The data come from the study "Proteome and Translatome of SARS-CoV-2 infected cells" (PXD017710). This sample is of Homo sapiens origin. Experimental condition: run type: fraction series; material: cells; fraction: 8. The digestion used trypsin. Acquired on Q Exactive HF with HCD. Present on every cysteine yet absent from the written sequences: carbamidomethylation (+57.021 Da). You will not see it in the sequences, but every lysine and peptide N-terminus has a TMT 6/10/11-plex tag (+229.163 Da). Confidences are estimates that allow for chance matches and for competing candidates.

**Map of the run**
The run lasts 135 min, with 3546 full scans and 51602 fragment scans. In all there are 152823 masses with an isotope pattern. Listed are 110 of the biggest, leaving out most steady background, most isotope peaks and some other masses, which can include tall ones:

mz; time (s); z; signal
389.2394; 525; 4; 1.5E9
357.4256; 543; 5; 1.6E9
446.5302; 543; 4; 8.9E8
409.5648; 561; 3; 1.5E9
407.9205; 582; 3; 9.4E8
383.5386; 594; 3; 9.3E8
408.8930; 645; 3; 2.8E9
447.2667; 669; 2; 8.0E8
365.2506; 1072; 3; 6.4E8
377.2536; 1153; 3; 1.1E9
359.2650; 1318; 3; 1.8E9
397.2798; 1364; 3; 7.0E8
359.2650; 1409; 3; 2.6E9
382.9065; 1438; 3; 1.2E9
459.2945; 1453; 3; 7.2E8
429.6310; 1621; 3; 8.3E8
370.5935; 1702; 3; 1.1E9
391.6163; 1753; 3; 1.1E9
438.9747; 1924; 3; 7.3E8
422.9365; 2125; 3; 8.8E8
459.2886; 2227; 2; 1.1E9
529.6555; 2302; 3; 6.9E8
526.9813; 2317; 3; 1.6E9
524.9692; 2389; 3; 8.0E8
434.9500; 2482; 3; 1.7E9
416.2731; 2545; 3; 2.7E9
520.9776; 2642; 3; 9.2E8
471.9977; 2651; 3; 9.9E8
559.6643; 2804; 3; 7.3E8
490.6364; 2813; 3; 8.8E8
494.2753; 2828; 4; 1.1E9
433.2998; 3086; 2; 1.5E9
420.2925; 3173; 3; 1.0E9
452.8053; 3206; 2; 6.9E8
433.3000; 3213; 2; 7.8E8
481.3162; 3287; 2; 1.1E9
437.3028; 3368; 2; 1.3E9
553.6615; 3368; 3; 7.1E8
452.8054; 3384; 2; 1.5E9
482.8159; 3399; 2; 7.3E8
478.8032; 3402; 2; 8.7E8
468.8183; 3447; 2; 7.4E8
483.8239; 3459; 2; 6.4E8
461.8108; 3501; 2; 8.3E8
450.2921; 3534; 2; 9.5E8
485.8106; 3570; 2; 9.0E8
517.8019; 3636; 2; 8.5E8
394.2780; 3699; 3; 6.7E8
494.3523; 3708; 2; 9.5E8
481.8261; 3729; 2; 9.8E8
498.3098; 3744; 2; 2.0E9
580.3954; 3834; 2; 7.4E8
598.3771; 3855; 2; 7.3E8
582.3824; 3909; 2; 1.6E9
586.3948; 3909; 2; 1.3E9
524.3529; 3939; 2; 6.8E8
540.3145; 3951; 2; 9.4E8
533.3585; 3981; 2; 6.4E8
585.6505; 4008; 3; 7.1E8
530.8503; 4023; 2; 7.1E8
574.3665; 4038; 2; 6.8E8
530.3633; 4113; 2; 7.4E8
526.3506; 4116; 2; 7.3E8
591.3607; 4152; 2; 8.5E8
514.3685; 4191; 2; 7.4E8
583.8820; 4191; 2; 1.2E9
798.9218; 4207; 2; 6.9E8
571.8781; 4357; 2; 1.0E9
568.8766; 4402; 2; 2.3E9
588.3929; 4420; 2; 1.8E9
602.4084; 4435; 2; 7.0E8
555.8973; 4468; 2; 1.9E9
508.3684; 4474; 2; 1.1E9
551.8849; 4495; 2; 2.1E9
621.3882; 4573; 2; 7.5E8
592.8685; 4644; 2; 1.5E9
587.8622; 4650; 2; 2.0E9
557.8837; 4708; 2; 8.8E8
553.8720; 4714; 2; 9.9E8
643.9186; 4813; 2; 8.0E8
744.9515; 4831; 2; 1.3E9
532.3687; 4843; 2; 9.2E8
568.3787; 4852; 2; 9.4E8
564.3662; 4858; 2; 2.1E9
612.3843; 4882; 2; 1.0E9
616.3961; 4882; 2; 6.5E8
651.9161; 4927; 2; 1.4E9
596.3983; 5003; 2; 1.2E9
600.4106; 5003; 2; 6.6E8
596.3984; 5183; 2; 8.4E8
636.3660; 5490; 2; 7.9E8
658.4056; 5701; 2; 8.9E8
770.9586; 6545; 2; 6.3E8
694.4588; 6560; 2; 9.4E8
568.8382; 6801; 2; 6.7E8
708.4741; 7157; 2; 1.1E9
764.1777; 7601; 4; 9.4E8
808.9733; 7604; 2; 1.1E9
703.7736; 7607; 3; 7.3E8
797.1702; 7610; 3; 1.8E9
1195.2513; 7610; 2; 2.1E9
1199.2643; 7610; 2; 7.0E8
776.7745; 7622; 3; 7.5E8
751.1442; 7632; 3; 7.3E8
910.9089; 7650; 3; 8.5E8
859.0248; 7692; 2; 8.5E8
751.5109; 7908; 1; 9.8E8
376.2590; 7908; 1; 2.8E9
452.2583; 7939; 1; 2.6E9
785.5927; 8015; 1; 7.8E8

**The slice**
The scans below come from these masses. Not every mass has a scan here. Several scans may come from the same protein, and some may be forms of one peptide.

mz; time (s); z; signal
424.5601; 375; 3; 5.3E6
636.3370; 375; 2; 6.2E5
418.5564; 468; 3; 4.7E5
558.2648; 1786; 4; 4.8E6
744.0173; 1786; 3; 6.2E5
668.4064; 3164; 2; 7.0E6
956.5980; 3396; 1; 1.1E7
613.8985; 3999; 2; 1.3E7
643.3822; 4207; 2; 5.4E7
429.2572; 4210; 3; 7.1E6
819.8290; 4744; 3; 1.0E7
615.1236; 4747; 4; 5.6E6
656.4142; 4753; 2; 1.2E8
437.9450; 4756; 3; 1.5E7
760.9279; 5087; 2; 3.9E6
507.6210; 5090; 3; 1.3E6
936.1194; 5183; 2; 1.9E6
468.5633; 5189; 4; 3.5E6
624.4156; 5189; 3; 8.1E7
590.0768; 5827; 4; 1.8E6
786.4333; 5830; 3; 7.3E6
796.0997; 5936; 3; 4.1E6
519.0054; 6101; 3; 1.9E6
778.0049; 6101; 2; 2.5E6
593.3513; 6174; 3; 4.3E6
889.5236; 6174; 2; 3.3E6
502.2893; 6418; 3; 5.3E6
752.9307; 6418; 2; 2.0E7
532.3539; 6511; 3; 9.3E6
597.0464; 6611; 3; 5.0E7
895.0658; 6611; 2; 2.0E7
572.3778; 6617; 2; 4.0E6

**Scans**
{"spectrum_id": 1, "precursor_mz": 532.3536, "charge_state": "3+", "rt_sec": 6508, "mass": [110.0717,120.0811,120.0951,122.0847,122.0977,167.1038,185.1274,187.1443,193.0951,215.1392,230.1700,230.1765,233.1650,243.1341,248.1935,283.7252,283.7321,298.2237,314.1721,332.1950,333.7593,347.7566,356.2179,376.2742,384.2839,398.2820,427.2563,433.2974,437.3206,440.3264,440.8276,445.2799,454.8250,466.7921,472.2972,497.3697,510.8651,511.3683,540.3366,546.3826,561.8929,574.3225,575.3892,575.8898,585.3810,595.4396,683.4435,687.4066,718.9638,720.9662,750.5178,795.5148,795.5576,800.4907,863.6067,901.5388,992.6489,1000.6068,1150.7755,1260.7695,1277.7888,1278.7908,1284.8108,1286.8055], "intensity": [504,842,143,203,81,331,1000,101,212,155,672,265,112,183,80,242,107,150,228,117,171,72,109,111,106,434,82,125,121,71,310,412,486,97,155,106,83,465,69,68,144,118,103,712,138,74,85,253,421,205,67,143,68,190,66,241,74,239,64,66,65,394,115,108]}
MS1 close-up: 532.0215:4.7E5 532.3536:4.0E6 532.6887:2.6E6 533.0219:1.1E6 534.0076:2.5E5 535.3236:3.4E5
ID: no confident match

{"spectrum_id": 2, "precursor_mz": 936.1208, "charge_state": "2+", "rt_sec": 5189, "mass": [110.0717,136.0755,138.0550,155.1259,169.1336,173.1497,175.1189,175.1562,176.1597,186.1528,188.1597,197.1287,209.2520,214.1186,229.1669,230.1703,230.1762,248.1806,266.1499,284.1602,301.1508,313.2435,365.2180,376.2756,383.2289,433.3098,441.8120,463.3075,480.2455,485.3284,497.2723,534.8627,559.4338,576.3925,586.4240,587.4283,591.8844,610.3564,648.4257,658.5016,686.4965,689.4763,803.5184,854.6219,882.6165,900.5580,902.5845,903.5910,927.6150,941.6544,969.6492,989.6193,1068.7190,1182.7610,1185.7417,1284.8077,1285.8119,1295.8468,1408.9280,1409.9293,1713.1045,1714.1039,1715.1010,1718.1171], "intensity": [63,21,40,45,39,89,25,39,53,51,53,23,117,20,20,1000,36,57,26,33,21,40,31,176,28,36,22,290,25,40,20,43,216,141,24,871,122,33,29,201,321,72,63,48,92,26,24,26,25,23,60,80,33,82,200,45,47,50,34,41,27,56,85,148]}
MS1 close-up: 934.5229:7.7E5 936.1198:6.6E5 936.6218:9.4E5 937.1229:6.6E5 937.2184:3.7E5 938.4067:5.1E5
ID: KVPVSVNLLSK
Conf.: near certain, 99%
From: Ribosomal L1 domain-containing protein 1 (RSL1D1, O76021)
Matched peaks:
| m/z | ion |
|---|---|
| 376.2756 | y1 |
| 463.3075 | y2 |
| 576.3925 | y3 |
| 689.4763 | y4 |
| 803.5184 | y5 |
| 902.5845 | y6 |
| 989.6193 | y7 |
| 1185.7417 | y9 |
| 1284.8077 | y10 |
| 587.4283 | b1 |
| 686.4965 | b2 |
| 882.6165 | b4 |
| 969.6492 | b5 |
| 485.3284 | b5++ |
| 1068.7190 | b6 |
| 534.8627 | b6++ |
| 1182.7610 | b7 |
| 591.8844 | b7++ |
| 1295.8468 | b8 |
| 648.4257 | b8++ |
| 1408.9280 | b9 |
| 559.4338 | a1 |
| 658.5016 | a2 |
| 854.6219 | a4 |
| 941.6544 | a5 |
| 169.1336 | internal-VP-CO |
| 197.1287 | internal-VP |
| 214.1186 | internal-VN |
| 266.1499 | internal-PVS-H2O |
| 284.1602 | internal-PVS |
| 301.1508 | internal-SVN |
| 383.2289 | internal-VPVS |
| 497.2723 | internal-PVSVN |
| 610.3564 | internal-PVSVNL |
| 230.1703 | whole tag |
| 903.5910 | y6 M+1 |
| 1285.8119 | y10 M+1 |
| 1409.9293 | b9 M+1 |

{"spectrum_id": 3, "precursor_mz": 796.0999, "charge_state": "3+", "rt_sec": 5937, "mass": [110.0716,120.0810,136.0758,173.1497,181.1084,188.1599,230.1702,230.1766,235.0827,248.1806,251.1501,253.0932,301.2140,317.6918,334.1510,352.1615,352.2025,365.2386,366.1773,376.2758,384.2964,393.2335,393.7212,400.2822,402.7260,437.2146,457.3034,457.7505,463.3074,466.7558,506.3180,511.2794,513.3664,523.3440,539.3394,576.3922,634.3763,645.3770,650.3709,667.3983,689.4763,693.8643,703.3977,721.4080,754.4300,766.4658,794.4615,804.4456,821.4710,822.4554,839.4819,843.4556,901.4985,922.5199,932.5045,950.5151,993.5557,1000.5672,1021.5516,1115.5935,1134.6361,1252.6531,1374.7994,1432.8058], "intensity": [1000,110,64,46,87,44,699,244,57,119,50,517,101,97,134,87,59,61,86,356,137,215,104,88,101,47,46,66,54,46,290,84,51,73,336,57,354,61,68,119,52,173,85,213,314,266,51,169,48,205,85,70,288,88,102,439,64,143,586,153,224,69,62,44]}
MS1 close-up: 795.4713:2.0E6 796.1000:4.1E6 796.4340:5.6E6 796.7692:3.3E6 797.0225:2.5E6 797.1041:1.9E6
ID: YLQSTQAIHDVFSQYK
Conf.: near certain, 99%
From: Actin-histidine N-methyltransferase (SETD3, Q86TU7)
Matched peaks:
| m/z | ion |
|---|---|
| 376.2758 | y1 |
| 539.3394 | y2 |
| 667.3983 | y3 |
| 754.4300 | y4 |
| 901.4985 | y5 |
| 1000.5672 | y6 |
| 1115.5935 | y7 |
| 1252.6531 | y8 |
| 393.2335 | b1 |
| 506.3180 | b2 |
| 634.3763 | b3 |
| 721.4080 | b4 |
| 822.4554 | b5 |
| 950.5151 | b6 |
| 1021.5516 | b7 |
| 1134.6361 | b8 |
| 693.8643 | b10++ |
| 650.3709 | y3-NH3 |
| 703.3977 | b4-H2O |
| 804.4456 | b5-H2O |
| 932.5045 | b6-H2O |
| 365.2386 | a1 |
| 794.4615 | a5 |
| 922.5199 | a6 |
| 993.5557 | a7 |
| 251.1501 | internal-IH |
| 253.0932 | internal-HD |
| 352.1615 | internal-HDV |
| 366.1773 | internal-IHD |
| 437.2146 | internal-AIHD |
| 110.0716 | imm(H) |
| 120.0810 | imm(F) |
| 136.0758 | imm(Y) |
| 230.1702 | whole tag |

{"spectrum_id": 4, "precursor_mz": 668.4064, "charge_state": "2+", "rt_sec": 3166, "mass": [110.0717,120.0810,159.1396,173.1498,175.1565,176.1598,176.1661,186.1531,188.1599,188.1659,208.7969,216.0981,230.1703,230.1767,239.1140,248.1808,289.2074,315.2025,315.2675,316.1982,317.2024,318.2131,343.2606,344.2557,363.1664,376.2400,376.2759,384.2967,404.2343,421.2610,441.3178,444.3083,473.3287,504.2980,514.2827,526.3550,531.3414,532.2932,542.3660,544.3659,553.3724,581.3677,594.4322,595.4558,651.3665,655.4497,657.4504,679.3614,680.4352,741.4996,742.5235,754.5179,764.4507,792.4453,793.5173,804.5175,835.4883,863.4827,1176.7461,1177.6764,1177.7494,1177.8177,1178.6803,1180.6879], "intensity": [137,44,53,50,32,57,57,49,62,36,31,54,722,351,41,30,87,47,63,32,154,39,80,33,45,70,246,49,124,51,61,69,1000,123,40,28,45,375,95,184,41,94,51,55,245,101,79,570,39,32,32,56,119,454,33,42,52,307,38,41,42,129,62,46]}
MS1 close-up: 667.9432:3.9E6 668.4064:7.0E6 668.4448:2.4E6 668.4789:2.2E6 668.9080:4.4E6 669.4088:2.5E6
ID: SSQFLAPK
Conf.: near certain, 99%
From: START domain-containing protein 10 (STARD10, Q9Y365)
Matched peaks:
| m/z | ion |
|---|---|
| 376.2759 | y1 |
| 473.3287 | y2 |
| 544.3659 | y3 |
| 657.4504 | y4 |
| 804.5175 | y5 |
| 317.2024 | b1 |
| 404.2343 | b2 |
| 532.2932 | b3 |
| 679.3614 | b4 |
| 792.4453 | b5 |
| 863.4827 | b6 |
| 526.3550 | y3-H2O |
| 514.2827 | b3-H2O |
| 289.2074 | a1 |
| 376.2400 | a2 |
| 504.2980 | a3 |
| 651.3665 | a4 |
| 764.4507 | a5 |
| 835.4883 | a6 |
| 216.0981 | internal-SQ |
| 363.1664 | internal-SQF |
| 120.0810 | imm(F) |
| 230.1703 | whole tag |

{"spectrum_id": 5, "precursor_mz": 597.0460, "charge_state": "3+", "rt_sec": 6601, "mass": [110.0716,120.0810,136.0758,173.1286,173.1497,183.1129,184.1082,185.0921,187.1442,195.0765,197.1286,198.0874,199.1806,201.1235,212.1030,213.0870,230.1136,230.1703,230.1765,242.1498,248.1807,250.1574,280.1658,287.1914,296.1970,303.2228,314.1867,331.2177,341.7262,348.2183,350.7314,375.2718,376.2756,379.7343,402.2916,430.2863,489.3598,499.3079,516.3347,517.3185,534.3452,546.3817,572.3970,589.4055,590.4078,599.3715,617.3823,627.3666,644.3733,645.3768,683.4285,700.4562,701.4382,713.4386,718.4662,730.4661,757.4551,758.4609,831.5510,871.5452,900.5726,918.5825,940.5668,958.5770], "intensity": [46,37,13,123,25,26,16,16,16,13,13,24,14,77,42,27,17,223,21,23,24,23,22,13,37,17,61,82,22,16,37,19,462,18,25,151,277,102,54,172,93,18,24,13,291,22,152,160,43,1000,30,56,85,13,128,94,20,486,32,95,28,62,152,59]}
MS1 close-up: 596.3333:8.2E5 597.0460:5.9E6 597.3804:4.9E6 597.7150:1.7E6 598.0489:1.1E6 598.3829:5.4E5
ID: TVSQIISLQTLK
Conf.: near certain, 99%
From: Ribosomal L1 domain-containing protein 1 (RSL1D1, O76021)
Matched peaks:
| m/z | ion |
|---|---|
| 376.2756 | y1 |
| 489.3598 | y2 |
| 590.4078 | y3 |
| 718.4662 | y4 |
| 831.5510 | y5 |
| 918.5825 | y6 |
| 516.3347 | y7++ |
| 331.2177 | b1 |
| 430.2863 | b2 |
| 517.3185 | b3 |
| 645.3768 | b4 |
| 758.4609 | b5 |
| 871.5452 | b6 |
| 958.5770 | b7 |
| 572.3970 | y3-H2O |
| 287.1914 | y3-NH3++ |
| 700.4562 | y4-H2O |
| 701.4382 | y4-NH3 |
| 350.7314 | y4-H2O++ |
| 900.5726 | y6-H2O |
| 499.3079 | b3-H2O |
| 627.3666 | b4-H2O |
| 940.5668 | b7-H2O |
| 303.2228 | a1 |
| 402.2916 | a2 |
| 617.3823 | a4 |
| 730.4661 | a5 |
| 173.1286 | internal-IS-CO |
| 183.1129 | internal-IS-H2O |
| 201.1235 | internal-IS |
| 212.1030 | internal-QT-H2O |
| 230.1136 | internal-QT |
| 242.1498 | internal-QI |
| 230.1703 | whole tag |

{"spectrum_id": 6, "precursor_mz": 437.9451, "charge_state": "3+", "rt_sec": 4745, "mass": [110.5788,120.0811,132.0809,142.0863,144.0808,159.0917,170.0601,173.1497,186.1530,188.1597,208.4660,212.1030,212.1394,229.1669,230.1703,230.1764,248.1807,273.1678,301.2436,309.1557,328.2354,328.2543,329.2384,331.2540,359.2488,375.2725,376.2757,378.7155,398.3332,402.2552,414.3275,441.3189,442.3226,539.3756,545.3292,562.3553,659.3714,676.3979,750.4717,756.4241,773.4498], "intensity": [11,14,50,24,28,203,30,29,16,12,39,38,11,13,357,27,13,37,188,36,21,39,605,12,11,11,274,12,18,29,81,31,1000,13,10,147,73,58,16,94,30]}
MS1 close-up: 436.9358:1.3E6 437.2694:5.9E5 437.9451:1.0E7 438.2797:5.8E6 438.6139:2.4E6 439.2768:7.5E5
ID: VLPPNWK
Conf.: near certain, 99%
From: Small ribosomal subunit protein uS15 (RPS13, P62277) (or a close relative)
Matched peaks:
| m/z | ion |
|---|---|
| 376.2757 | y1 |
| 562.3553 | y2 |
| 676.3979 | y3 |
| 773.4498 | y4 |
| 329.2384 | b1 |
| 442.3226 | b2 |
| 539.3756 | b3 |
| 750.4717 | b5 |
| 359.2488 | y1-NH3 |
| 545.3292 | y2-NH3 |
| 273.1678 | y2-NH3++ |
| 659.3714 | y3-NH3 |
| 756.4241 | y4-NH3 |
| 378.7155 | y4-NH3++ |
| 301.2436 | a1 |
| 414.3275 | a2 |
| 212.1030 | internal-PN |
| 309.1557 | internal-PPN |
| 159.0917 | imm(W) |
| 230.1703 | whole tag |

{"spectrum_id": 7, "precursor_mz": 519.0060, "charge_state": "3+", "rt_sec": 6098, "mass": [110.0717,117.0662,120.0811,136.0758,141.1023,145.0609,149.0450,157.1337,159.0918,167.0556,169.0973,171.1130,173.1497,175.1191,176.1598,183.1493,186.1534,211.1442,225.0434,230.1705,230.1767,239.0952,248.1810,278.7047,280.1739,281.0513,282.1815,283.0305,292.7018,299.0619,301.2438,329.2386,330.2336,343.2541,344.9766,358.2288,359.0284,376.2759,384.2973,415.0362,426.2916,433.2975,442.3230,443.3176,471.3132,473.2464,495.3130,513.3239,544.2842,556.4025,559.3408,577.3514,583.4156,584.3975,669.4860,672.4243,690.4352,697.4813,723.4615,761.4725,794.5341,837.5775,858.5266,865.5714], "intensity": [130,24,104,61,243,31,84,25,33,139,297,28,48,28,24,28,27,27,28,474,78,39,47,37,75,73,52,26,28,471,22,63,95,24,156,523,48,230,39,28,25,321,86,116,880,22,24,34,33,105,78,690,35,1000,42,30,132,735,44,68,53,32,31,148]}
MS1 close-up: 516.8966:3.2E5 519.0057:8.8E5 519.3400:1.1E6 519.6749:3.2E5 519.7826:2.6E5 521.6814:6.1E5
ID: QLILPALGSGK
Conf.: near certain, 99%
From: Pseudouridylate synthase RPUSD4, mitochondrial (RPUSD4, Q96CM3)
Matched peaks:
| m/z | ion |
|---|---|
| 376.2759 | y1 |
| 433.2975 | y2 |
| 577.3514 | y4 |
| 690.4352 | y5 |
| 761.4725 | y6 |
| 858.5266 | y7 |
| 358.2288 | b1 |
| 471.3132 | b2 |
| 584.3975 | b3 |
| 697.4813 | b4 |
| 794.5341 | b5 |
| 865.5714 | b6 |
| 559.3408 | y4-H2O |
| 280.1739 | y4-H2O++ |
| 672.4243 | y5-H2O |
| 330.2336 | a1 |
| 443.3176 | a2 |
| 556.4025 | a3 |
| 669.4860 | a4 |
| 837.5775 | a6 |
| 513.3239 | prec-NH3+++ |
| 117.0662 | internal-GS-CO |
| 141.1023 | internal-PA-CO |
| 145.0609 | internal-GS |
| 169.0973 | internal-PA |
| 171.1130 | internal-LG |
| 183.1493 | internal-LP-CO |
| 211.1442 | internal-LP |
| 282.1815 | internal-LPA |
| 230.1705 | whole tag |

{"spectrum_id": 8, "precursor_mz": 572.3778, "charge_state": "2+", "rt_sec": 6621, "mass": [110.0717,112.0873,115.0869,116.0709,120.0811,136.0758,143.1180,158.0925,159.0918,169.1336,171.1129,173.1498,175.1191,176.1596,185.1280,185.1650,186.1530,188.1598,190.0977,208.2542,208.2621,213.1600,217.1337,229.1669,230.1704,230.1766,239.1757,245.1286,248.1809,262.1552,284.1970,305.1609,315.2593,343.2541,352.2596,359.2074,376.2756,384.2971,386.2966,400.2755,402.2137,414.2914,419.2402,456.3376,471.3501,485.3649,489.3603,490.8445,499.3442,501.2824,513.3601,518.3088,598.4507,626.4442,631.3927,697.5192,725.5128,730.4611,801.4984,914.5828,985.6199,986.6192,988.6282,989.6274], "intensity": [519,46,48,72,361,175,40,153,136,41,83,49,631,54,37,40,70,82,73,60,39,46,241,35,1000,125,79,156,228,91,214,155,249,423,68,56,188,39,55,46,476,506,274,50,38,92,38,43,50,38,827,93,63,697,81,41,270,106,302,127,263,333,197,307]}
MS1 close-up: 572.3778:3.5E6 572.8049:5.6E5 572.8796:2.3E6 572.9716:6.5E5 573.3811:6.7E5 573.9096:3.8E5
ID: LAVLVPFR
Conf.: near certain, 99%
From: Beta-1,4-galactosyltransferase 7 (B4GALT7, Q9UBV7)
Matched peaks:
| m/z | ion |
|---|---|
| 175.1191 | y1 |
| 419.2402 | y3 |
| 518.3088 | y4 |
| 631.3927 | y5 |
| 730.4611 | y6 |
| 801.4984 | y7 |
| 343.2541 | b1 |
| 414.2914 | b2 |
| 513.3601 | b3 |
| 626.4442 | b4 |
| 725.5128 | b5 |
| 158.0925 | y1-NH3 |
| 305.1609 | y2-NH3 |
| 402.2137 | y3-NH3 |
| 501.2824 | y4-NH3 |
| 315.2593 | a1 |
| 386.2966 | a2 |
| 485.3649 | a3 |
| 598.4507 | a4 |
| 697.5192 | a5 |
| 143.1180 | internal-AV-CO |
| 171.1129 | internal-AV |
| 185.1650 | internal-VL-CO |
| 213.1600 | internal-VL |
| 217.1337 | internal-PF-CO |
| 245.1286 | internal-PF |
| 284.1970 | internal-AVL |
| 112.0873 | imm(R-NH3) |
| 120.0811 | imm(F) |
| 230.1704 | whole tag |

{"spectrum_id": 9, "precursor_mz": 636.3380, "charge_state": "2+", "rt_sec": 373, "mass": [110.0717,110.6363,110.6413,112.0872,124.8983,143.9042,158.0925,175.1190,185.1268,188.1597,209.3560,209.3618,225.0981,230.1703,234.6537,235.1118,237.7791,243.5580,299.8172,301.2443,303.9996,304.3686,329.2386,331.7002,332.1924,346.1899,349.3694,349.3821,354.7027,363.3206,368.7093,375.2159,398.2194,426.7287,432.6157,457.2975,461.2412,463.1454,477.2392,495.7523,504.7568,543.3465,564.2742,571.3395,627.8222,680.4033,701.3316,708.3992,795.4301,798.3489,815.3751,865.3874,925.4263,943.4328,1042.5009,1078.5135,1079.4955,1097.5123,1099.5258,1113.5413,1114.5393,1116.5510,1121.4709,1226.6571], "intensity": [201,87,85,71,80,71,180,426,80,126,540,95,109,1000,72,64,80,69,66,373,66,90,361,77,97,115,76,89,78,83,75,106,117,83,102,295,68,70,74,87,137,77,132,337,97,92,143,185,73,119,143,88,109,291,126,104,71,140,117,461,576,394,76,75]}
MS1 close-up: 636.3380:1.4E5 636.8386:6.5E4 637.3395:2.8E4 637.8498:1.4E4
ID: VQNHSGSSAR
Conf.: near certain, 99%
From: Leukocyte receptor cluster member 8 (LENG8, Q96PV6)
Matched peaks:
| m/z | ion |
|---|---|
| 175.1190 | y1 |
| 477.2392 | y5 |
| 564.2742 | y6 |
| 701.3316 | y7 |
| 815.3751 | y8 |
| 943.4328 | y9 |
| 329.2386 | b1 |
| 457.2975 | b2 |
| 571.3395 | b3 |
| 708.3992 | b4 |
| 795.4301 | b5 |
| 398.2194 | b5++ |
| 426.7287 | b6++ |
| 158.0925 | y1-NH3 |
| 798.3489 | y8-NH3 |
| 925.4263 | y9-H2O |
| 461.2412 | b7-H2O++ |
| 504.7568 | b8-H2O++ |
| 301.2443 | a1 |
| 543.3465 | a3 |
| 680.4033 | a4 |
| 627.8222 | prec-NH3++ |
| 110.0717 | imm(H) |
| 112.0872 | imm(R-NH3) |
| 230.1703 | whole tag |

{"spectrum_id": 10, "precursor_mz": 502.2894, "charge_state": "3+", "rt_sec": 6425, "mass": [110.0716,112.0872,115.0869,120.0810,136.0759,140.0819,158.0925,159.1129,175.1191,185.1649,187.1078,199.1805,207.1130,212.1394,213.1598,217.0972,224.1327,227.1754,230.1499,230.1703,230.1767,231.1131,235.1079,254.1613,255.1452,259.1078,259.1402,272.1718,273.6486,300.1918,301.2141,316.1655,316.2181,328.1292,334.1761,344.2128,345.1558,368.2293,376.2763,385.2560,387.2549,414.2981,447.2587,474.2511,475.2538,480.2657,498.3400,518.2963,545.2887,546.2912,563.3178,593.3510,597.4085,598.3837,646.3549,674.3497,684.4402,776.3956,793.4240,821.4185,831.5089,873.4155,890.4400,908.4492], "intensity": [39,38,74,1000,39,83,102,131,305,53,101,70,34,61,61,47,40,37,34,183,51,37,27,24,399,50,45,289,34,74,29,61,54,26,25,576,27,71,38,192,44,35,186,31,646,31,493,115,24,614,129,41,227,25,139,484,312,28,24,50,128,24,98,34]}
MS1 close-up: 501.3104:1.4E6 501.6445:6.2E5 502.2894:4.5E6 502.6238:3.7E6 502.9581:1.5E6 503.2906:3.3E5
ID: NMAQFSVLLPR
Conf.: near certain, 99%
From: S-methyl-5'-thioadenosine phosphorylase (MTAP, Q13126)
Matched peaks:
| m/z | ion |
|---|---|
| 175.1191 | y1 |
| 272.1718 | y2 |
| 385.2560 | y3 |
| 498.3400 | y4 |
| 597.4085 | y5 |
| 684.4402 | y6 |
| 831.5089 | y7 |
| 344.2128 | b1 |
| 475.2538 | b2 |
| 546.2912 | b3 |
| 674.3497 | b4 |
| 821.4185 | b5 |
| 908.4492 | b6 |
| 158.0925 | y1-NH3 |
| 254.1613 | y2-H2O |
| 255.1452 | y2-NH3 |
| 368.2293 | y3-NH3 |
| 890.4400 | b6-H2O |
| 316.2181 | a1 |
| 447.2587 | a2 |
| 518.2963 | a3 |
| 646.3549 | a4 |
| 793.4240 | a5 |
| 159.1129 | internal-SV-CO |
| 185.1649 | internal-VL-CO |
| 187.1078 | internal-SV |
| 199.1805 | internal-LL-CO |
| 207.1130 | internal-FS-CO |
| 213.1598 | internal-VL |
| 217.0972 | internal-FS-H2O |
| 227.1754 | internal-LL |
| 235.1079 | internal-FS |
| 300.1918 | internal-SVL |
| 316.1655 | internal-FSV-H2O |
| 334.1761 | internal-FSV |
| 112.0872 | imm(R-NH3) |
| 120.0810 | imm(F) |
| 230.1703 | whole tag |

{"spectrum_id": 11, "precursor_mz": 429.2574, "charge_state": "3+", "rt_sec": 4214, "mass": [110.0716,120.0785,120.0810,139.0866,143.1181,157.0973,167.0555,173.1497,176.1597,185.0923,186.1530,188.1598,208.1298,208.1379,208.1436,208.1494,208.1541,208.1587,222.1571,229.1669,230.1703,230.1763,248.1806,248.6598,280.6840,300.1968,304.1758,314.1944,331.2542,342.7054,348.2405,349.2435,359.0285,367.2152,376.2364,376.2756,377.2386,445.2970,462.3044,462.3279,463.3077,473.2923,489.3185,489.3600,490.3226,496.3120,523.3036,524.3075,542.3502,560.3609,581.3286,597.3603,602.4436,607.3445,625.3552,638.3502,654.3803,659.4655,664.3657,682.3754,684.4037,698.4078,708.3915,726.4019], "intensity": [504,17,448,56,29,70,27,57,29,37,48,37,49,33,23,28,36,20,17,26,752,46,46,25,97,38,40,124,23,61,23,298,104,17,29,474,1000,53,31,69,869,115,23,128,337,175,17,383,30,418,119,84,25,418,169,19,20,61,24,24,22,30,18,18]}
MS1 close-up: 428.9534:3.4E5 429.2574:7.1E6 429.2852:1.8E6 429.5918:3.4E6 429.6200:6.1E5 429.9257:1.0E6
ID: FFTTPSK
Conf.: near certain, 99%
From: Ribosomal L1 domain-containing protein 1 (RSL1D1, O76021)
Matched peaks:
| m/z | ion |
|---|---|
| 376.2756 | y1 |
| 463.3077 | y2 |
| 560.3609 | y3 |
| 280.6840 | y3++ |
| 377.2386 | b1 |
| 524.3075 | b2 |
| 625.3552 | b3 |
| 726.4019 | b4 |
| 445.2970 | y2-H2O |
| 542.3502 | y3-H2O |
| 607.3445 | b3-H2O |
| 708.3915 | b4-H2O |
| 349.2435 | a1 |
| 496.3120 | a2 |
| 597.3603 | a3 |
| 698.4078 | a4 |
| 157.0973 | internal-PS-CO |
| 185.0923 | internal-PS |
| 120.0810 | imm(F) |
| 230.1703 | whole tag |

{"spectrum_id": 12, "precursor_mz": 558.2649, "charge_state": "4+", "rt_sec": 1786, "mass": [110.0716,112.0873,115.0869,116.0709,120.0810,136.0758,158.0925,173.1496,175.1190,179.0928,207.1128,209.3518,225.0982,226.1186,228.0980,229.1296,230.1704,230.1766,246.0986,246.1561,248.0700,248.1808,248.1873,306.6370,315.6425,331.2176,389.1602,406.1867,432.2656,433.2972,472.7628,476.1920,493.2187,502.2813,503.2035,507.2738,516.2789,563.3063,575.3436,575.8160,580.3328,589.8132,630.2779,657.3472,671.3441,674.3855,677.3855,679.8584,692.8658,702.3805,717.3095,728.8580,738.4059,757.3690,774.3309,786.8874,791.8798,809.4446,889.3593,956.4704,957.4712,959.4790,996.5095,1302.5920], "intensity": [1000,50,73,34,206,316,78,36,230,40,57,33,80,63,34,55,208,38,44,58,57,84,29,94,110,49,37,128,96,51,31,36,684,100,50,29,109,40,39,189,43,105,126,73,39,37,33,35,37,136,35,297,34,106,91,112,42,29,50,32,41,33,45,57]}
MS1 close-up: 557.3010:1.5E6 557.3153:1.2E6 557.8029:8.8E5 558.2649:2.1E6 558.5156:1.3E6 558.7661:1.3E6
ID: TTMRPQSFYDGSHSCAR
Conf.: near certain, 99%
From: S-methyl-5'-thioadenosine phosphorylase (MTAP, Q13126)
Matched peaks:
| m/z | ion |
|---|---|
| 175.1190 | y1 |
| 246.1561 | y2 |
| 406.1867 | y3 |
| 493.2187 | y4 |
| 630.2779 | y5 |
| 315.6425 | y5++ |
| 717.3095 | y6 |
| 774.3309 | y7 |
| 889.3593 | y8 |
| 331.2176 | b1 |
| 432.2656 | b2 |
| 563.3063 | b3 |
| 472.7628 | b6++ |
| 516.2789 | b7++ |
| 589.8132 | b8++ |
| 671.3441 | b9++ |
| 728.8580 | b10++ |
| 757.3690 | b11++ |
| 158.0925 | y1-NH3 |
| 229.1296 | y2-NH3 |
| 389.1602 | y3-NH3 |
| 476.1920 | y4-NH3 |
| 306.6370 | y5-H2O++ |
| 702.3805 | b4-NH3 |
| 507.2738 | b7-H2O++ |
| 791.8798 | b12-H2O++ |
| 225.0982 | internal-SH |
| 226.1186 | internal-PQ |
| 248.0700 | internal-SC |
| 110.0716 | imm(H) |
| 112.0873 | imm(R-NH3) |
| 120.0810 | imm(F) |
| 136.0758 | imm(Y) |
| 230.1704 | whole tag |

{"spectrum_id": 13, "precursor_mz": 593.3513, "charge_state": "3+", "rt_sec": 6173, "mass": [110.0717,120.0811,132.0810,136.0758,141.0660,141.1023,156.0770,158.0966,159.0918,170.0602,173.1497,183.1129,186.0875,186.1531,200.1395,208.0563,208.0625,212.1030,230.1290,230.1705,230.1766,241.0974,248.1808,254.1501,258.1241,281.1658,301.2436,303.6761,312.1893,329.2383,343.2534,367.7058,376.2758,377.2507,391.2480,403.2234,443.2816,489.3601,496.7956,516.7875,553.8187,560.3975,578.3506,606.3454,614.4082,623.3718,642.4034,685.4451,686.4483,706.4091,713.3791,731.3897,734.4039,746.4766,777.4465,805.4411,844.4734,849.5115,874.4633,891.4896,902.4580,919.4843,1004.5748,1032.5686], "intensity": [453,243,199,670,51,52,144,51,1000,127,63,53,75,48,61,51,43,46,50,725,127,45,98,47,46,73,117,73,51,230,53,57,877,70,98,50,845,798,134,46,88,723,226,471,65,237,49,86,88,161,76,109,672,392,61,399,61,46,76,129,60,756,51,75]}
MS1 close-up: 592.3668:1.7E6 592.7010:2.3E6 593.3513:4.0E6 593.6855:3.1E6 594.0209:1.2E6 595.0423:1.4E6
ID: VNYQANIWALK
Conf.: near certain, 99%
From: S-methyl-5'-thioadenosine phosphorylase (MTAP, Q13126)
Matched peaks:
| m/z | ion |
|---|---|
| 376.2758 | y1 |
| 489.3601 | y2 |
| 560.3975 | y3 |
| 746.4766 | y4 |
| 329.2383 | b1 |
| 443.2816 | b2 |
| 606.3454 | b3 |
| 734.4039 | b4 |
| 805.4411 | b5 |
| 919.4843 | b6 |
| 1032.5686 | b7 |
| 902.4580 | b6-NH3 |
| 301.2436 | a1 |
| 578.3506 | a3 |
| 706.4091 | a4 |
| 777.4465 | a5 |
| 891.4896 | a6 |
| 1004.5748 | a7 |
| 186.0875 | internal-AN |
| 230.1290 | internal-WA-CO |
| 258.1241 | internal-WA |
| 136.0758 | imm(Y) |
| 159.0918 | imm(W) |
| 230.1705 | whole tag |

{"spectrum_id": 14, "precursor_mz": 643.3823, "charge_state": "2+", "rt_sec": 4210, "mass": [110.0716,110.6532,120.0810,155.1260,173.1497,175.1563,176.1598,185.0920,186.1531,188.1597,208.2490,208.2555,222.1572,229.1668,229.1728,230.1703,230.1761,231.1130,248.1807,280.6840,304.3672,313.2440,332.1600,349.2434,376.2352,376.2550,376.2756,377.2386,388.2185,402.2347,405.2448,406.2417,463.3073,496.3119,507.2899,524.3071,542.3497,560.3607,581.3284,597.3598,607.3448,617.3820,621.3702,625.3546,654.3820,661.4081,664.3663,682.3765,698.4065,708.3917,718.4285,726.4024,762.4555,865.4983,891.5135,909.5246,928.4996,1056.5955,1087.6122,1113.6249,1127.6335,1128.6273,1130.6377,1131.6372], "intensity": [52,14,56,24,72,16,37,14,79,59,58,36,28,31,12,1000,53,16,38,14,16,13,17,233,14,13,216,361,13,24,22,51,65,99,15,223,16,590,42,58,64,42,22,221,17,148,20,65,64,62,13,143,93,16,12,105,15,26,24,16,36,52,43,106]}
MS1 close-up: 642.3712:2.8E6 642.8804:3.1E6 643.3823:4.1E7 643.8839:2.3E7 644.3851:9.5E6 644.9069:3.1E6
Same neutral mass as scan 11, at another charge and at about the same time. Shared peaks include that scan's b1, b2, b3, b4, y1, y2 and y3.
ID: FFTTPSK
Conf.: near certain, 99%
From: Ribosomal L1 domain-containing protein 1 (RSL1D1, O76021)
Matched peaks:
| m/z | ion |
|---|---|
| 376.2756 | y1 |
| 463.3073 | y2 |
| 560.3607 | y3 |
| 661.4081 | y4 |
| 762.4555 | y5 |
| 909.5246 | y6 |
| 377.2386 | b1 |
| 524.3071 | b2 |
| 625.3546 | b3 |
| 726.4024 | b4 |
| 542.3497 | y3-H2O |
| 891.5135 | y6-H2O |
| 607.3448 | b3-H2O |
| 708.3917 | b4-H2O |
| 349.2434 | a1 |
| 496.3119 | a2 |
| 597.3598 | a3 |
| 698.4065 | a4 |
| 185.0920 | internal-PS |
| 120.0810 | imm(F) |
| 230.1703 | whole tag |

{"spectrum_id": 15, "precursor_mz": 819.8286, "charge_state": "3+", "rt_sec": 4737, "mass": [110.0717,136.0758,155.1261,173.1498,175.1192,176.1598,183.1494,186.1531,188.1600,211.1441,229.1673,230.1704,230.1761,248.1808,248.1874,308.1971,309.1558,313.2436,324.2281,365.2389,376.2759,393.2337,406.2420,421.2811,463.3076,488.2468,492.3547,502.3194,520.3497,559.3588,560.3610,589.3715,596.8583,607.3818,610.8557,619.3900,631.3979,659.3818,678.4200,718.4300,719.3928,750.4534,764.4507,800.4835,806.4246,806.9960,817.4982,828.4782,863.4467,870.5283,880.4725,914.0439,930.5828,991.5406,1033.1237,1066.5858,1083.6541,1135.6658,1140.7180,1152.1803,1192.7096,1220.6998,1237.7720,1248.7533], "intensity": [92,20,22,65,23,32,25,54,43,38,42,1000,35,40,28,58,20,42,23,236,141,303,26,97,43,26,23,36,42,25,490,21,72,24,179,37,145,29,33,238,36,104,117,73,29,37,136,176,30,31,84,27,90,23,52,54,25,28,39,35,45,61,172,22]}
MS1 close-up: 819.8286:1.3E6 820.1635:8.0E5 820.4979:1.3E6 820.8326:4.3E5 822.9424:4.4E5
ID: YPTQSGKPPLLVSAPSK
Conf.: near certain, 99%
From: ATP-dependent RNA helicase DDX24 (DDX24, Q9GZR7)
Matched peaks:
| m/z | ion |
|---|---|
| 376.2759 | y1 |
| 463.3076 | y2 |
| 560.3610 | y3 |
| 631.3979 | y4 |
| 718.4300 | y5 |
| 817.4982 | y6 |
| 930.5828 | y7 |
| 1140.7180 | y9 |
| 1237.7720 | y10 |
| 619.3900 | y10++ |
| 1033.1237 | y16++ |
| 393.2337 | b1 |
| 719.3928 | b4 |
| 806.4246 | b5 |
| 863.4467 | b6 |
| 1220.6998 | b7 |
| 610.8557 | b7++ |
| 659.3818 | b8++ |
| 764.4507 | b10++ |
| 870.5283 | b12++ |
| 914.0439 | b13++ |
| 365.2389 | a1 |
| 1192.7096 | a7 |
| 183.1494 | internal-PL-CO |
| 211.1441 | internal-PL |
| 308.1971 | internal-PPL |
| 324.2281 | internal-PLL |
| 421.2811 | internal-PPLL |
| 502.3194 | internal-SGK |
| 520.3497 | internal-PPLLV |
| 607.3818 | internal-PPLLVS |
| 828.4782 | internal-PTQSGK |
| 136.0758 | imm(Y) |
| 230.1704 | whole tag |

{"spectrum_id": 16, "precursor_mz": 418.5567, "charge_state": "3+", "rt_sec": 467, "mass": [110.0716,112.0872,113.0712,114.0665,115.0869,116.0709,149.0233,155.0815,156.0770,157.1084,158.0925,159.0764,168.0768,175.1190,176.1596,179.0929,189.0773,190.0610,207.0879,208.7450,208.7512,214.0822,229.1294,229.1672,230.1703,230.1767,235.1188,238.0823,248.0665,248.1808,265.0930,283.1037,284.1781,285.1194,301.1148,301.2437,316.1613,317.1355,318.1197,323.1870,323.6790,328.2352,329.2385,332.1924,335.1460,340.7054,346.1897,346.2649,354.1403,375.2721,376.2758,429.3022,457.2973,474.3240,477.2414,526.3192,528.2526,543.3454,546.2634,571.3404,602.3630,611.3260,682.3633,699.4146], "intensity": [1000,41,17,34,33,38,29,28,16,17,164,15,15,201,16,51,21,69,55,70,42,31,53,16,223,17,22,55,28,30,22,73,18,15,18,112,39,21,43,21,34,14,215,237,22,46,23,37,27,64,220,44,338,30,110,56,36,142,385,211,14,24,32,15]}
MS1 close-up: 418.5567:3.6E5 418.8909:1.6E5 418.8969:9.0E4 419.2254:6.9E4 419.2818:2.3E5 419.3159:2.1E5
Compared with scan 9, the neutral mass is about 18.01 Da lighter. Shared peaks include scan 9's b1, b2, b3, y1 and y5. Shifted by that mass: that scan's y6 to 546.2634.
ID: VQNHS(-h2o)GSSAR
Conf.: very likely, 85%
From: Leukocyte receptor cluster member 8 (LENG8, Q96PV6)
Matched peaks:
| m/z | ion |
|---|---|
| 175.1190 | y1 |
| 477.2414 | y5 |
| 546.2634 | y6 |
| 329.2385 | b1 |
| 457.2973 | b2 |
| 571.3404 | b3 |
| 157.1084 | y1-H2O |
| 158.0925 | y1-NH3 |
| 229.1294 | y2-NH3 |
| 316.1613 | y3-NH3 |
| 528.2526 | y6-H2O |
| 346.1897 | b4-NH3++ |
| 301.2437 | a1 |
| 429.3022 | a2 |
| 543.3454 | a3 |
| 159.0764 | internal-SA |
| 179.0929 | internal-HS(-h2o)-CO |
| 189.0773 | internal-HS(-h2o)-H2O |
| 207.0879 | internal-HS(-h2o) |
| 214.0822 | internal-S(-h2o)GS |
| 301.1148 | internal-S(-h2o)GSS |
| 110.0716 | imm(H) |
| 112.0872 | imm(R-NH3) |
| 230.1703 | whole tag |

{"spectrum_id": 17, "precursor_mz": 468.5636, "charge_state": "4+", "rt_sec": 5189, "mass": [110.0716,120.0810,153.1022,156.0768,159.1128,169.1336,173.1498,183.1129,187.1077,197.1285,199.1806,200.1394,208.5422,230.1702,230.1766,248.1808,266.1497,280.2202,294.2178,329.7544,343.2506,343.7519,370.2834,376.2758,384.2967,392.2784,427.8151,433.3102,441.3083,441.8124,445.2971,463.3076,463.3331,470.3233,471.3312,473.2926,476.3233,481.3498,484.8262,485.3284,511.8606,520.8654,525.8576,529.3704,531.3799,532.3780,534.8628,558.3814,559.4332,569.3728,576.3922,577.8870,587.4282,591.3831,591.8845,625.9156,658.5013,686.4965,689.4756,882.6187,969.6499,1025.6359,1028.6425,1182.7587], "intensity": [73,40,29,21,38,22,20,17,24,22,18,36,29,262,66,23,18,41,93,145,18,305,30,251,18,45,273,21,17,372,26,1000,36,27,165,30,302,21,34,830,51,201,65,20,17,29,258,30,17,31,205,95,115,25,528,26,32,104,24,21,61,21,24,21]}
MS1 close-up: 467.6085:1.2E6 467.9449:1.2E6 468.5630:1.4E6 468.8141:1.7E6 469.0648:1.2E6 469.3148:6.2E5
Same neutral mass as scan 2, in a different charge state and at about the same time. The peaks in common include that scan's b5++, b6++, b7, b7++, y1, y2, y3 and y4.
ID: KVPVSVNLLSK
Conf.: near certain, 99%
From: Ribosomal L1 domain-containing protein 1 (RSL1D1, O76021)
Matched peaks:
| m/z | ion |
|---|---|
| 376.2758 | y1 |
| 463.3076 | y2 |
| 576.3922 | y3 |
| 689.4756 | y4 |
| 587.4282 | b1 |
| 294.2178 | b1++ |
| 686.4965 | b2 |
| 343.7519 | b2++ |
| 392.2784 | b3++ |
| 882.6187 | b4 |
| 441.8124 | b4++ |
| 969.6499 | b5 |
| 485.3284 | b5++ |
| 534.8628 | b6++ |
| 1182.7587 | b7 |
| 591.8845 | b7++ |
| 445.2971 | y2-H2O |
| 558.3814 | y3-H2O |
| 476.3233 | b5-H2O++ |
| 525.8576 | b6-H2O++ |
| 559.4332 | a1 |
| 658.5013 | a2 |
| 159.1128 | internal-VS-CO |
| 169.1336 | internal-VP-CO |
| 187.1077 | internal-VS |
| 197.1285 | internal-VP |
| 230.1702 | whole tag |

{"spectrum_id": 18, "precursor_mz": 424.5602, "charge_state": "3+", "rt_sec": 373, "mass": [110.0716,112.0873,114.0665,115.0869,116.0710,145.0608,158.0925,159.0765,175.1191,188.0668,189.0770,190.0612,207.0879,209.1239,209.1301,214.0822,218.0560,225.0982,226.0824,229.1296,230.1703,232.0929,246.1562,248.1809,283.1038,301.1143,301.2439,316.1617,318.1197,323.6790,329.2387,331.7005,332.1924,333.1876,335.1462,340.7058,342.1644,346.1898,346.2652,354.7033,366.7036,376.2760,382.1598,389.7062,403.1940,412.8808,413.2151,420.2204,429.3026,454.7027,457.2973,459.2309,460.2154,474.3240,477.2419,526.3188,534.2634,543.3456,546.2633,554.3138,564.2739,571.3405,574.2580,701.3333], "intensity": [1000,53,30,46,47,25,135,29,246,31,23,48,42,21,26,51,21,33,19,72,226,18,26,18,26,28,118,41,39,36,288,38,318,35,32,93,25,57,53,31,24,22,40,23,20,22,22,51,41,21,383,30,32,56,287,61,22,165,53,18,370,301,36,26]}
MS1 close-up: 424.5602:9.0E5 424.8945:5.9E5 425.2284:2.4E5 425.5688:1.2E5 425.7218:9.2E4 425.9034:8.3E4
The same neutral mass as scan 9, in a different charge state and at about the same time. Recurring here: that scan's b1, b2, b3, y1, y5, y6 and y7.
ID: VQNHSGSSAR
Conf.: near certain, 99%
From: Leukocyte receptor cluster member 8 (LENG8, Q96PV6)
Matched peaks:
| m/z | ion |
|---|---|
| 175.1191 | y1 |
| 246.1562 | y2 |
| 333.1876 | y3 |
| 420.2204 | y4 |
| 477.2419 | y5 |
| 564.2739 | y6 |
| 701.3333 | y7 |
| 329.2387 | b1 |
| 457.2973 | b2 |
| 571.3405 | b3 |
| 354.7033 | b4++ |
| 158.0925 | y1-NH3 |
| 229.1296 | y2-NH3 |
| 316.1617 | y3-NH3 |
| 403.1940 | y4-NH3 |
| 459.2309 | y5-H2O |
| 460.2154 | y5-NH3 |
| 546.2633 | y6-H2O |
| 342.1644 | y7-H2O++ |
| 554.3138 | b3-NH3 |
| 346.1898 | b4-NH3++ |
| 389.7062 | b5-NH3++ |
| 301.2439 | a1 |
| 429.3026 | a2 |
| 543.3456 | a3 |
| 145.0608 | internal-SG |
| 159.0765 | internal-SA |
| 207.0879 | internal-HS-H2O |
| 214.0822 | internal-SGS-H2O |
| 225.0982 | internal-HS |
| 232.0929 | internal-SGS |
| 110.0716 | imm(H) |
| 112.0873 | imm(R-NH3) |
| 230.1703 | whole tag |

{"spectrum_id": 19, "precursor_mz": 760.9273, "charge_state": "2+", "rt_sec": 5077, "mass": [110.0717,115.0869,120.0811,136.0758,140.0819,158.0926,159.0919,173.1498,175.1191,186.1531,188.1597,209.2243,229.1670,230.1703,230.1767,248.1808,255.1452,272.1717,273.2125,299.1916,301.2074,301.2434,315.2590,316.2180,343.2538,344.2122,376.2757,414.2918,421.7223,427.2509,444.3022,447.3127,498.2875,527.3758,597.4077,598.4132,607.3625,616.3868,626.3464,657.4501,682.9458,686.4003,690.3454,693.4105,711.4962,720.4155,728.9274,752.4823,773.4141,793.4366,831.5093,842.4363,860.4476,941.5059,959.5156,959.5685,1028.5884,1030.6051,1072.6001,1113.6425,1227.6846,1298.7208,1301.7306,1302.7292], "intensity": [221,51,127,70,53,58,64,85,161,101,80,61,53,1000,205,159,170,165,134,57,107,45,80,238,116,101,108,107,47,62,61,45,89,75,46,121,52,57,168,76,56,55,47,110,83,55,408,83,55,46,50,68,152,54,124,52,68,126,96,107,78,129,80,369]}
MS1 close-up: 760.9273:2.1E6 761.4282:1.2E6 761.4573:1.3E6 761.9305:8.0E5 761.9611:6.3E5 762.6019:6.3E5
Against scan 10, this peptide measures about 15.99 Da heavier. Shared peaks include that scan's b1, y1, y2, y5 and y7. Moved by the same mass: that scan's b4 to 690.3454.
ID: NM(ox)AQFSVLLPR
Conf.: near certain, 99%
From: S-methyl-5'-thioadenosine phosphorylase (MTAP, Q13126)
Matched peaks:
| m/z | ion |
|---|---|
| 175.1191 | y1 |
| 272.1717 | y2 |
| 597.4077 | y5 |
| 831.5093 | y7 |
| 959.5685 | y8 |
| 1030.6051 | y9 |
| 344.2122 | b1 |
| 690.3454 | b4 |
| 158.0926 | y1-NH3 |
| 255.1452 | y2-NH3 |
| 1113.6425 | y10-CH4SO |
| 427.2509 | b2-CH4SO |
| 498.2875 | b3-CH4SO |
| 626.3464 | b4-CH4SO |
| 773.4141 | b5-CH4SO |
| 860.4476 | b6-CH4SO |
| 959.5156 | b7-CH4SO |
| 1072.6001 | b8-CH4SO |
| 316.2180 | a1 |
| 728.9274 | prec-CH4SO++ |
| 120.0811 | imm(F) |
| 230.1703 | whole tag |

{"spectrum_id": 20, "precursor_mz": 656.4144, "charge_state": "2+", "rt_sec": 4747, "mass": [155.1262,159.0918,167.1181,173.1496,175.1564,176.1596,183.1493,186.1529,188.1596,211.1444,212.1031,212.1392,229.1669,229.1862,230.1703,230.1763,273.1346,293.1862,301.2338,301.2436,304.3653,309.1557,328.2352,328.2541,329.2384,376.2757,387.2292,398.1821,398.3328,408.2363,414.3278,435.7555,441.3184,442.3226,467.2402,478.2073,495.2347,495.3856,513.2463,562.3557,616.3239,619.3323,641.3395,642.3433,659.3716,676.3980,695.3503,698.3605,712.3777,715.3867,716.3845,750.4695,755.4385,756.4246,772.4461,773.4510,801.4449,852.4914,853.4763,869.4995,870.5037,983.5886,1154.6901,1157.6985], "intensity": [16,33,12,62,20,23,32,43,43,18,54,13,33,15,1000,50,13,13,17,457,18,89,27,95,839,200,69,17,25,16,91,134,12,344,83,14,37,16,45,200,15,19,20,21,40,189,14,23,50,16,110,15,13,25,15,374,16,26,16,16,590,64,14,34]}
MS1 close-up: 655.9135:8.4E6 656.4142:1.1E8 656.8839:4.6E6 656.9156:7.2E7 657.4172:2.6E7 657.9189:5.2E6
Same neutral mass as scan 6, in a different charge state and at about the same time. The peaks in common include scan 6's b1, b2, b5, y1, y2, y3 and y4.
ID: VLPPNWK
Conf.: near certain, 99%
From: Small ribosomal subunit protein uS15 (RPS13, P62277) (or a close relative)
Matched peaks:
| m/z | ion |
|---|---|
| 376.2757 | y1 |
| 562.3557 | y2 |
| 676.3980 | y3 |
| 773.4510 | y4 |
| 387.2292 | y4++ |
| 870.5037 | y5 |
| 435.7555 | y5++ |
| 983.5886 | y6 |
| 329.2384 | b1 |
| 442.3226 | b2 |
| 750.4695 | b5 |
| 659.3716 | y3-NH3 |
| 755.4385 | y4-H2O |
| 756.4246 | y4-NH3 |
| 853.4763 | y5-NH3 |
| 301.2436 | a1 |
| 414.3278 | a2 |
| 183.1493 | internal-LP-CO |
| 211.1444 | internal-LP |
| 212.1031 | internal-PN |
| 309.1557 | internal-PPN |
| 398.1821 | internal-PNW |
| 495.2347 | internal-PPNW |
| 159.0918 | imm(W) |
| 230.1703 | whole tag |

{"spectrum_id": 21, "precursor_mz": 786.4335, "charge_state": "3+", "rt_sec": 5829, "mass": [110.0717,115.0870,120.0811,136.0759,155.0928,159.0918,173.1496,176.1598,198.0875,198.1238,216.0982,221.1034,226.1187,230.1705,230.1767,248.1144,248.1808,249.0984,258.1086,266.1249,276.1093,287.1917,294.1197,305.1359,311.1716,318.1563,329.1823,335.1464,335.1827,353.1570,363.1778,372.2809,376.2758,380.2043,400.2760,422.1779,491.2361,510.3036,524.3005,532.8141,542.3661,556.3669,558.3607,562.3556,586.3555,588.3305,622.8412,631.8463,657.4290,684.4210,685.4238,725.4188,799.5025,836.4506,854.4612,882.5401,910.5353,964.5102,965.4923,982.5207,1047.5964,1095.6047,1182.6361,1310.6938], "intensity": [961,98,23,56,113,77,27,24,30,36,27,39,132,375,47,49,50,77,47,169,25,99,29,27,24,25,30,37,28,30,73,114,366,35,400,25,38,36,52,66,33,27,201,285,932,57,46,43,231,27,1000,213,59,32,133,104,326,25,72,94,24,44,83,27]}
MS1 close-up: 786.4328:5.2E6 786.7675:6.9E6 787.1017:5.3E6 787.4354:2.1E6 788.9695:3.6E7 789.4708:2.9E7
ID: GLWVPQHQSIQEYWK
Conf.: near certain, 99%
From: Calcium uptake protein 2, mitochondrial (MICU2, Q8IYU8)
Matched peaks:
| m/z | ion |
|---|---|
| 376.2758 | y1 |
| 562.3556 | y2 |
| 725.4188 | y3 |
| 854.4612 | y4 |
| 982.5207 | y5 |
| 1095.6047 | y6 |
| 1182.6361 | y7 |
| 1310.6938 | y8 |
| 287.1917 | b1 |
| 400.2760 | b2 |
| 586.3555 | b3 |
| 685.4238 | b4 |
| 910.5353 | b6 |
| 1047.5964 | b7 |
| 524.3005 | b7++ |
| 588.3305 | b8++ |
| 631.8463 | b9++ |
| 836.4506 | y4-H2O |
| 964.5102 | y5-H2O |
| 965.4923 | y5-NH3 |
| 622.8412 | b9-H2O++ |
| 372.2809 | a2 |
| 558.3607 | a3 |
| 657.4290 | a4 |
| 882.5401 | a6 |
| 198.0875 | internal-QS-H2O |
| 198.1238 | internal-PQ-CO |
| 216.0982 | internal-QS |
| 226.1187 | internal-PQ |
| 258.1086 | internal-QE |
| 266.1249 | internal-QH |
| 311.1716 | internal-QSI-H2O |
| 329.1823 | internal-QSI |
| 335.1464 | internal-HQS-H2O |
| 353.1570 | internal-HQS |
| 363.1778 | internal-PQH |
| 491.2361 | internal-PQHQ |
| 110.0717 | imm(H) |
| 136.0759 | imm(Y) |
| 159.0918 | imm(W) |
| 230.1705 | whole tag |

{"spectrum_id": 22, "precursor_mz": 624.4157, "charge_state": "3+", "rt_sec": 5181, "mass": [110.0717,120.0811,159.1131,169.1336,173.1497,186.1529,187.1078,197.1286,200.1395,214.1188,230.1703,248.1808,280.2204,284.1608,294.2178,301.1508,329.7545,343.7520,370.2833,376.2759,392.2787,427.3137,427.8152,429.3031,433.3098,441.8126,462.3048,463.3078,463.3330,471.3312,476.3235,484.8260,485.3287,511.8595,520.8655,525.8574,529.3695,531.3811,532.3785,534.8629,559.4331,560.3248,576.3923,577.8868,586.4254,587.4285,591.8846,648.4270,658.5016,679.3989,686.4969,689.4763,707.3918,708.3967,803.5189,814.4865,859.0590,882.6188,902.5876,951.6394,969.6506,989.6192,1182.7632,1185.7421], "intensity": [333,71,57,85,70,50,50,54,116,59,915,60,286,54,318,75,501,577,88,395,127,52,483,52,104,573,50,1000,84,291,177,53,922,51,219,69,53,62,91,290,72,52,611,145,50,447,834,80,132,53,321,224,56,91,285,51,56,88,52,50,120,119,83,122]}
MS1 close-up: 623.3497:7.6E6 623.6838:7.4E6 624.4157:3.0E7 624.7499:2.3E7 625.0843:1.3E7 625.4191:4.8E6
The same neutral mass as scan 17, in a different charge state and at about the same time. Recurring here: that scan's b5++, b6++, b7, b7++, y1, y2, y3 and y4.
ID: KVPVSVNLLSK
Conf.: near certain, 99%
From: Ribosomal L1 domain-containing protein 1 (RSL1D1, O76021)
Matched peaks:
| m/z | ion |
|---|---|
| 376.2759 | y1 |
| 463.3078 | y2 |
| 576.3923 | y3 |
| 689.4763 | y4 |
| 803.5189 | y5 |
| 902.5876 | y6 |
| 989.6192 | y7 |
| 1185.7421 | y9 |
| 587.4285 | b1 |
| 294.2178 | b1++ |
| 686.4969 | b2 |
| 343.7520 | b2++ |
| 392.2787 | b3++ |
| 882.6188 | b4 |
| 441.8126 | b4++ |
| 969.6506 | b5 |
| 485.3287 | b5++ |
| 534.8629 | b6++ |
| 1182.7632 | b7 |
| 591.8846 | b7++ |
| 648.4270 | b8++ |
| 951.6394 | b5-H2O |
| 476.3235 | b5-H2O++ |
| 525.8574 | b6-H2O++ |
| 559.4331 | a1 |
| 658.5016 | a2 |
| 159.1131 | internal-VS-CO |
| 169.1336 | internal-VP-CO |
| 187.1078 | internal-VS |
| 197.1286 | internal-VP |
| 214.1188 | internal-VN |
| 284.1608 | internal-PVS |
| 301.1508 | internal-SVN |
| 230.1703 | whole tag |

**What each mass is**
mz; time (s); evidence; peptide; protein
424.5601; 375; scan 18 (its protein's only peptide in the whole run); VQNHSGSSAR; LENG8 (rests on one peptide)
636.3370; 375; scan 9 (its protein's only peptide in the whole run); VQNHSGSSAR; LENG8 (rests on one peptide)
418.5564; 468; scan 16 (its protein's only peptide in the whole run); VQNHS(-h2o)GSSAR; LENG8 (rests on one peptide)
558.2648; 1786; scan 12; TTMRPQSFYDGSHSCAR; MTAP
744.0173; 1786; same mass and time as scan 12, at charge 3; TTMRPQSFYDGSHSCAR; MTAP
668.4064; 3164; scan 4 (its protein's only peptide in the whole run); SSQFLAPK; STARD10 (rests on one peptide)
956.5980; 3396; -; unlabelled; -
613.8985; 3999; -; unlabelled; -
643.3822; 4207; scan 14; FFTTPSK; RSL1D1
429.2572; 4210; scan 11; FFTTPSK; RSL1D1
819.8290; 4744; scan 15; YPTQSGKPPLLVSAPSK; DDX24
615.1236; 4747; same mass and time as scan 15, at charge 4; YPTQSGKPPLLVSAPSK; DDX24
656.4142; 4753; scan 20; VLPPNWK; RPS13 (or a close relative)
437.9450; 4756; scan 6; VLPPNWK; RPS13 (or a close relative)
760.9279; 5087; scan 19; NM(ox)AQFSVLLPR; MTAP
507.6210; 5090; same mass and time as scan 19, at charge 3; NM(ox)AQFSVLLPR; MTAP
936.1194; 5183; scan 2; KVPVSVNLLSK; RSL1D1
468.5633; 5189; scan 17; KVPVSVNLLSK; RSL1D1
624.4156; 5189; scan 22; KVPVSVNLLSK; RSL1D1
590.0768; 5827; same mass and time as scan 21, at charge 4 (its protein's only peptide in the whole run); GLWVPQHQSIQEYWK; MICU2 (rests on one peptide)
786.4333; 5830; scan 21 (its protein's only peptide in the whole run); GLWVPQHQSIQEYWK; MICU2 (rests on one peptide)
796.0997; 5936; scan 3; YLQSTQAIHDVFSQYK; SETD3
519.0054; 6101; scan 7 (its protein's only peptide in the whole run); QLILPALGSGK; RPUSD4 (rests on one peptide)
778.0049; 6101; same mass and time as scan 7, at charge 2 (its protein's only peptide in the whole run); QLILPALGSGK; RPUSD4 (rests on one peptide)
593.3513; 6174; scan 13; VNYQANIWALK; MTAP
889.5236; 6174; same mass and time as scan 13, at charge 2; VNYQANIWALK; MTAP
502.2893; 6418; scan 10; NMAQFSVLLPR; MTAP
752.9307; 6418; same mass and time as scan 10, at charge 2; NMAQFSVLLPR; MTAP
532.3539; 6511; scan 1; unlabelled; -
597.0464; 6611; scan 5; TVSQIISLQTLK; RSL1D1
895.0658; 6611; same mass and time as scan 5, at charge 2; TVSQIISLQTLK; RSL1D1
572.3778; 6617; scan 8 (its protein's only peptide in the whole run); LAVLVPFR; B4GALT7 (rests on one peptide)

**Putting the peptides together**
- Scans 2, 5, 11, 14, 17 and 22: 3 peptides of Ribosomal L1 domain-containing protein 1 (RSL1D1, O76021). These scans cover residues 125-136, 178-188 and 462-468 of its 490 residues.
- Scans 10, 12, 13 and 19: 3 peptides of S-methyl-5'-thioadenosine phosphorylase (MTAP, Q13126). These scans cover residues 72-82, 117-133 and 272-282 of its 283 residues.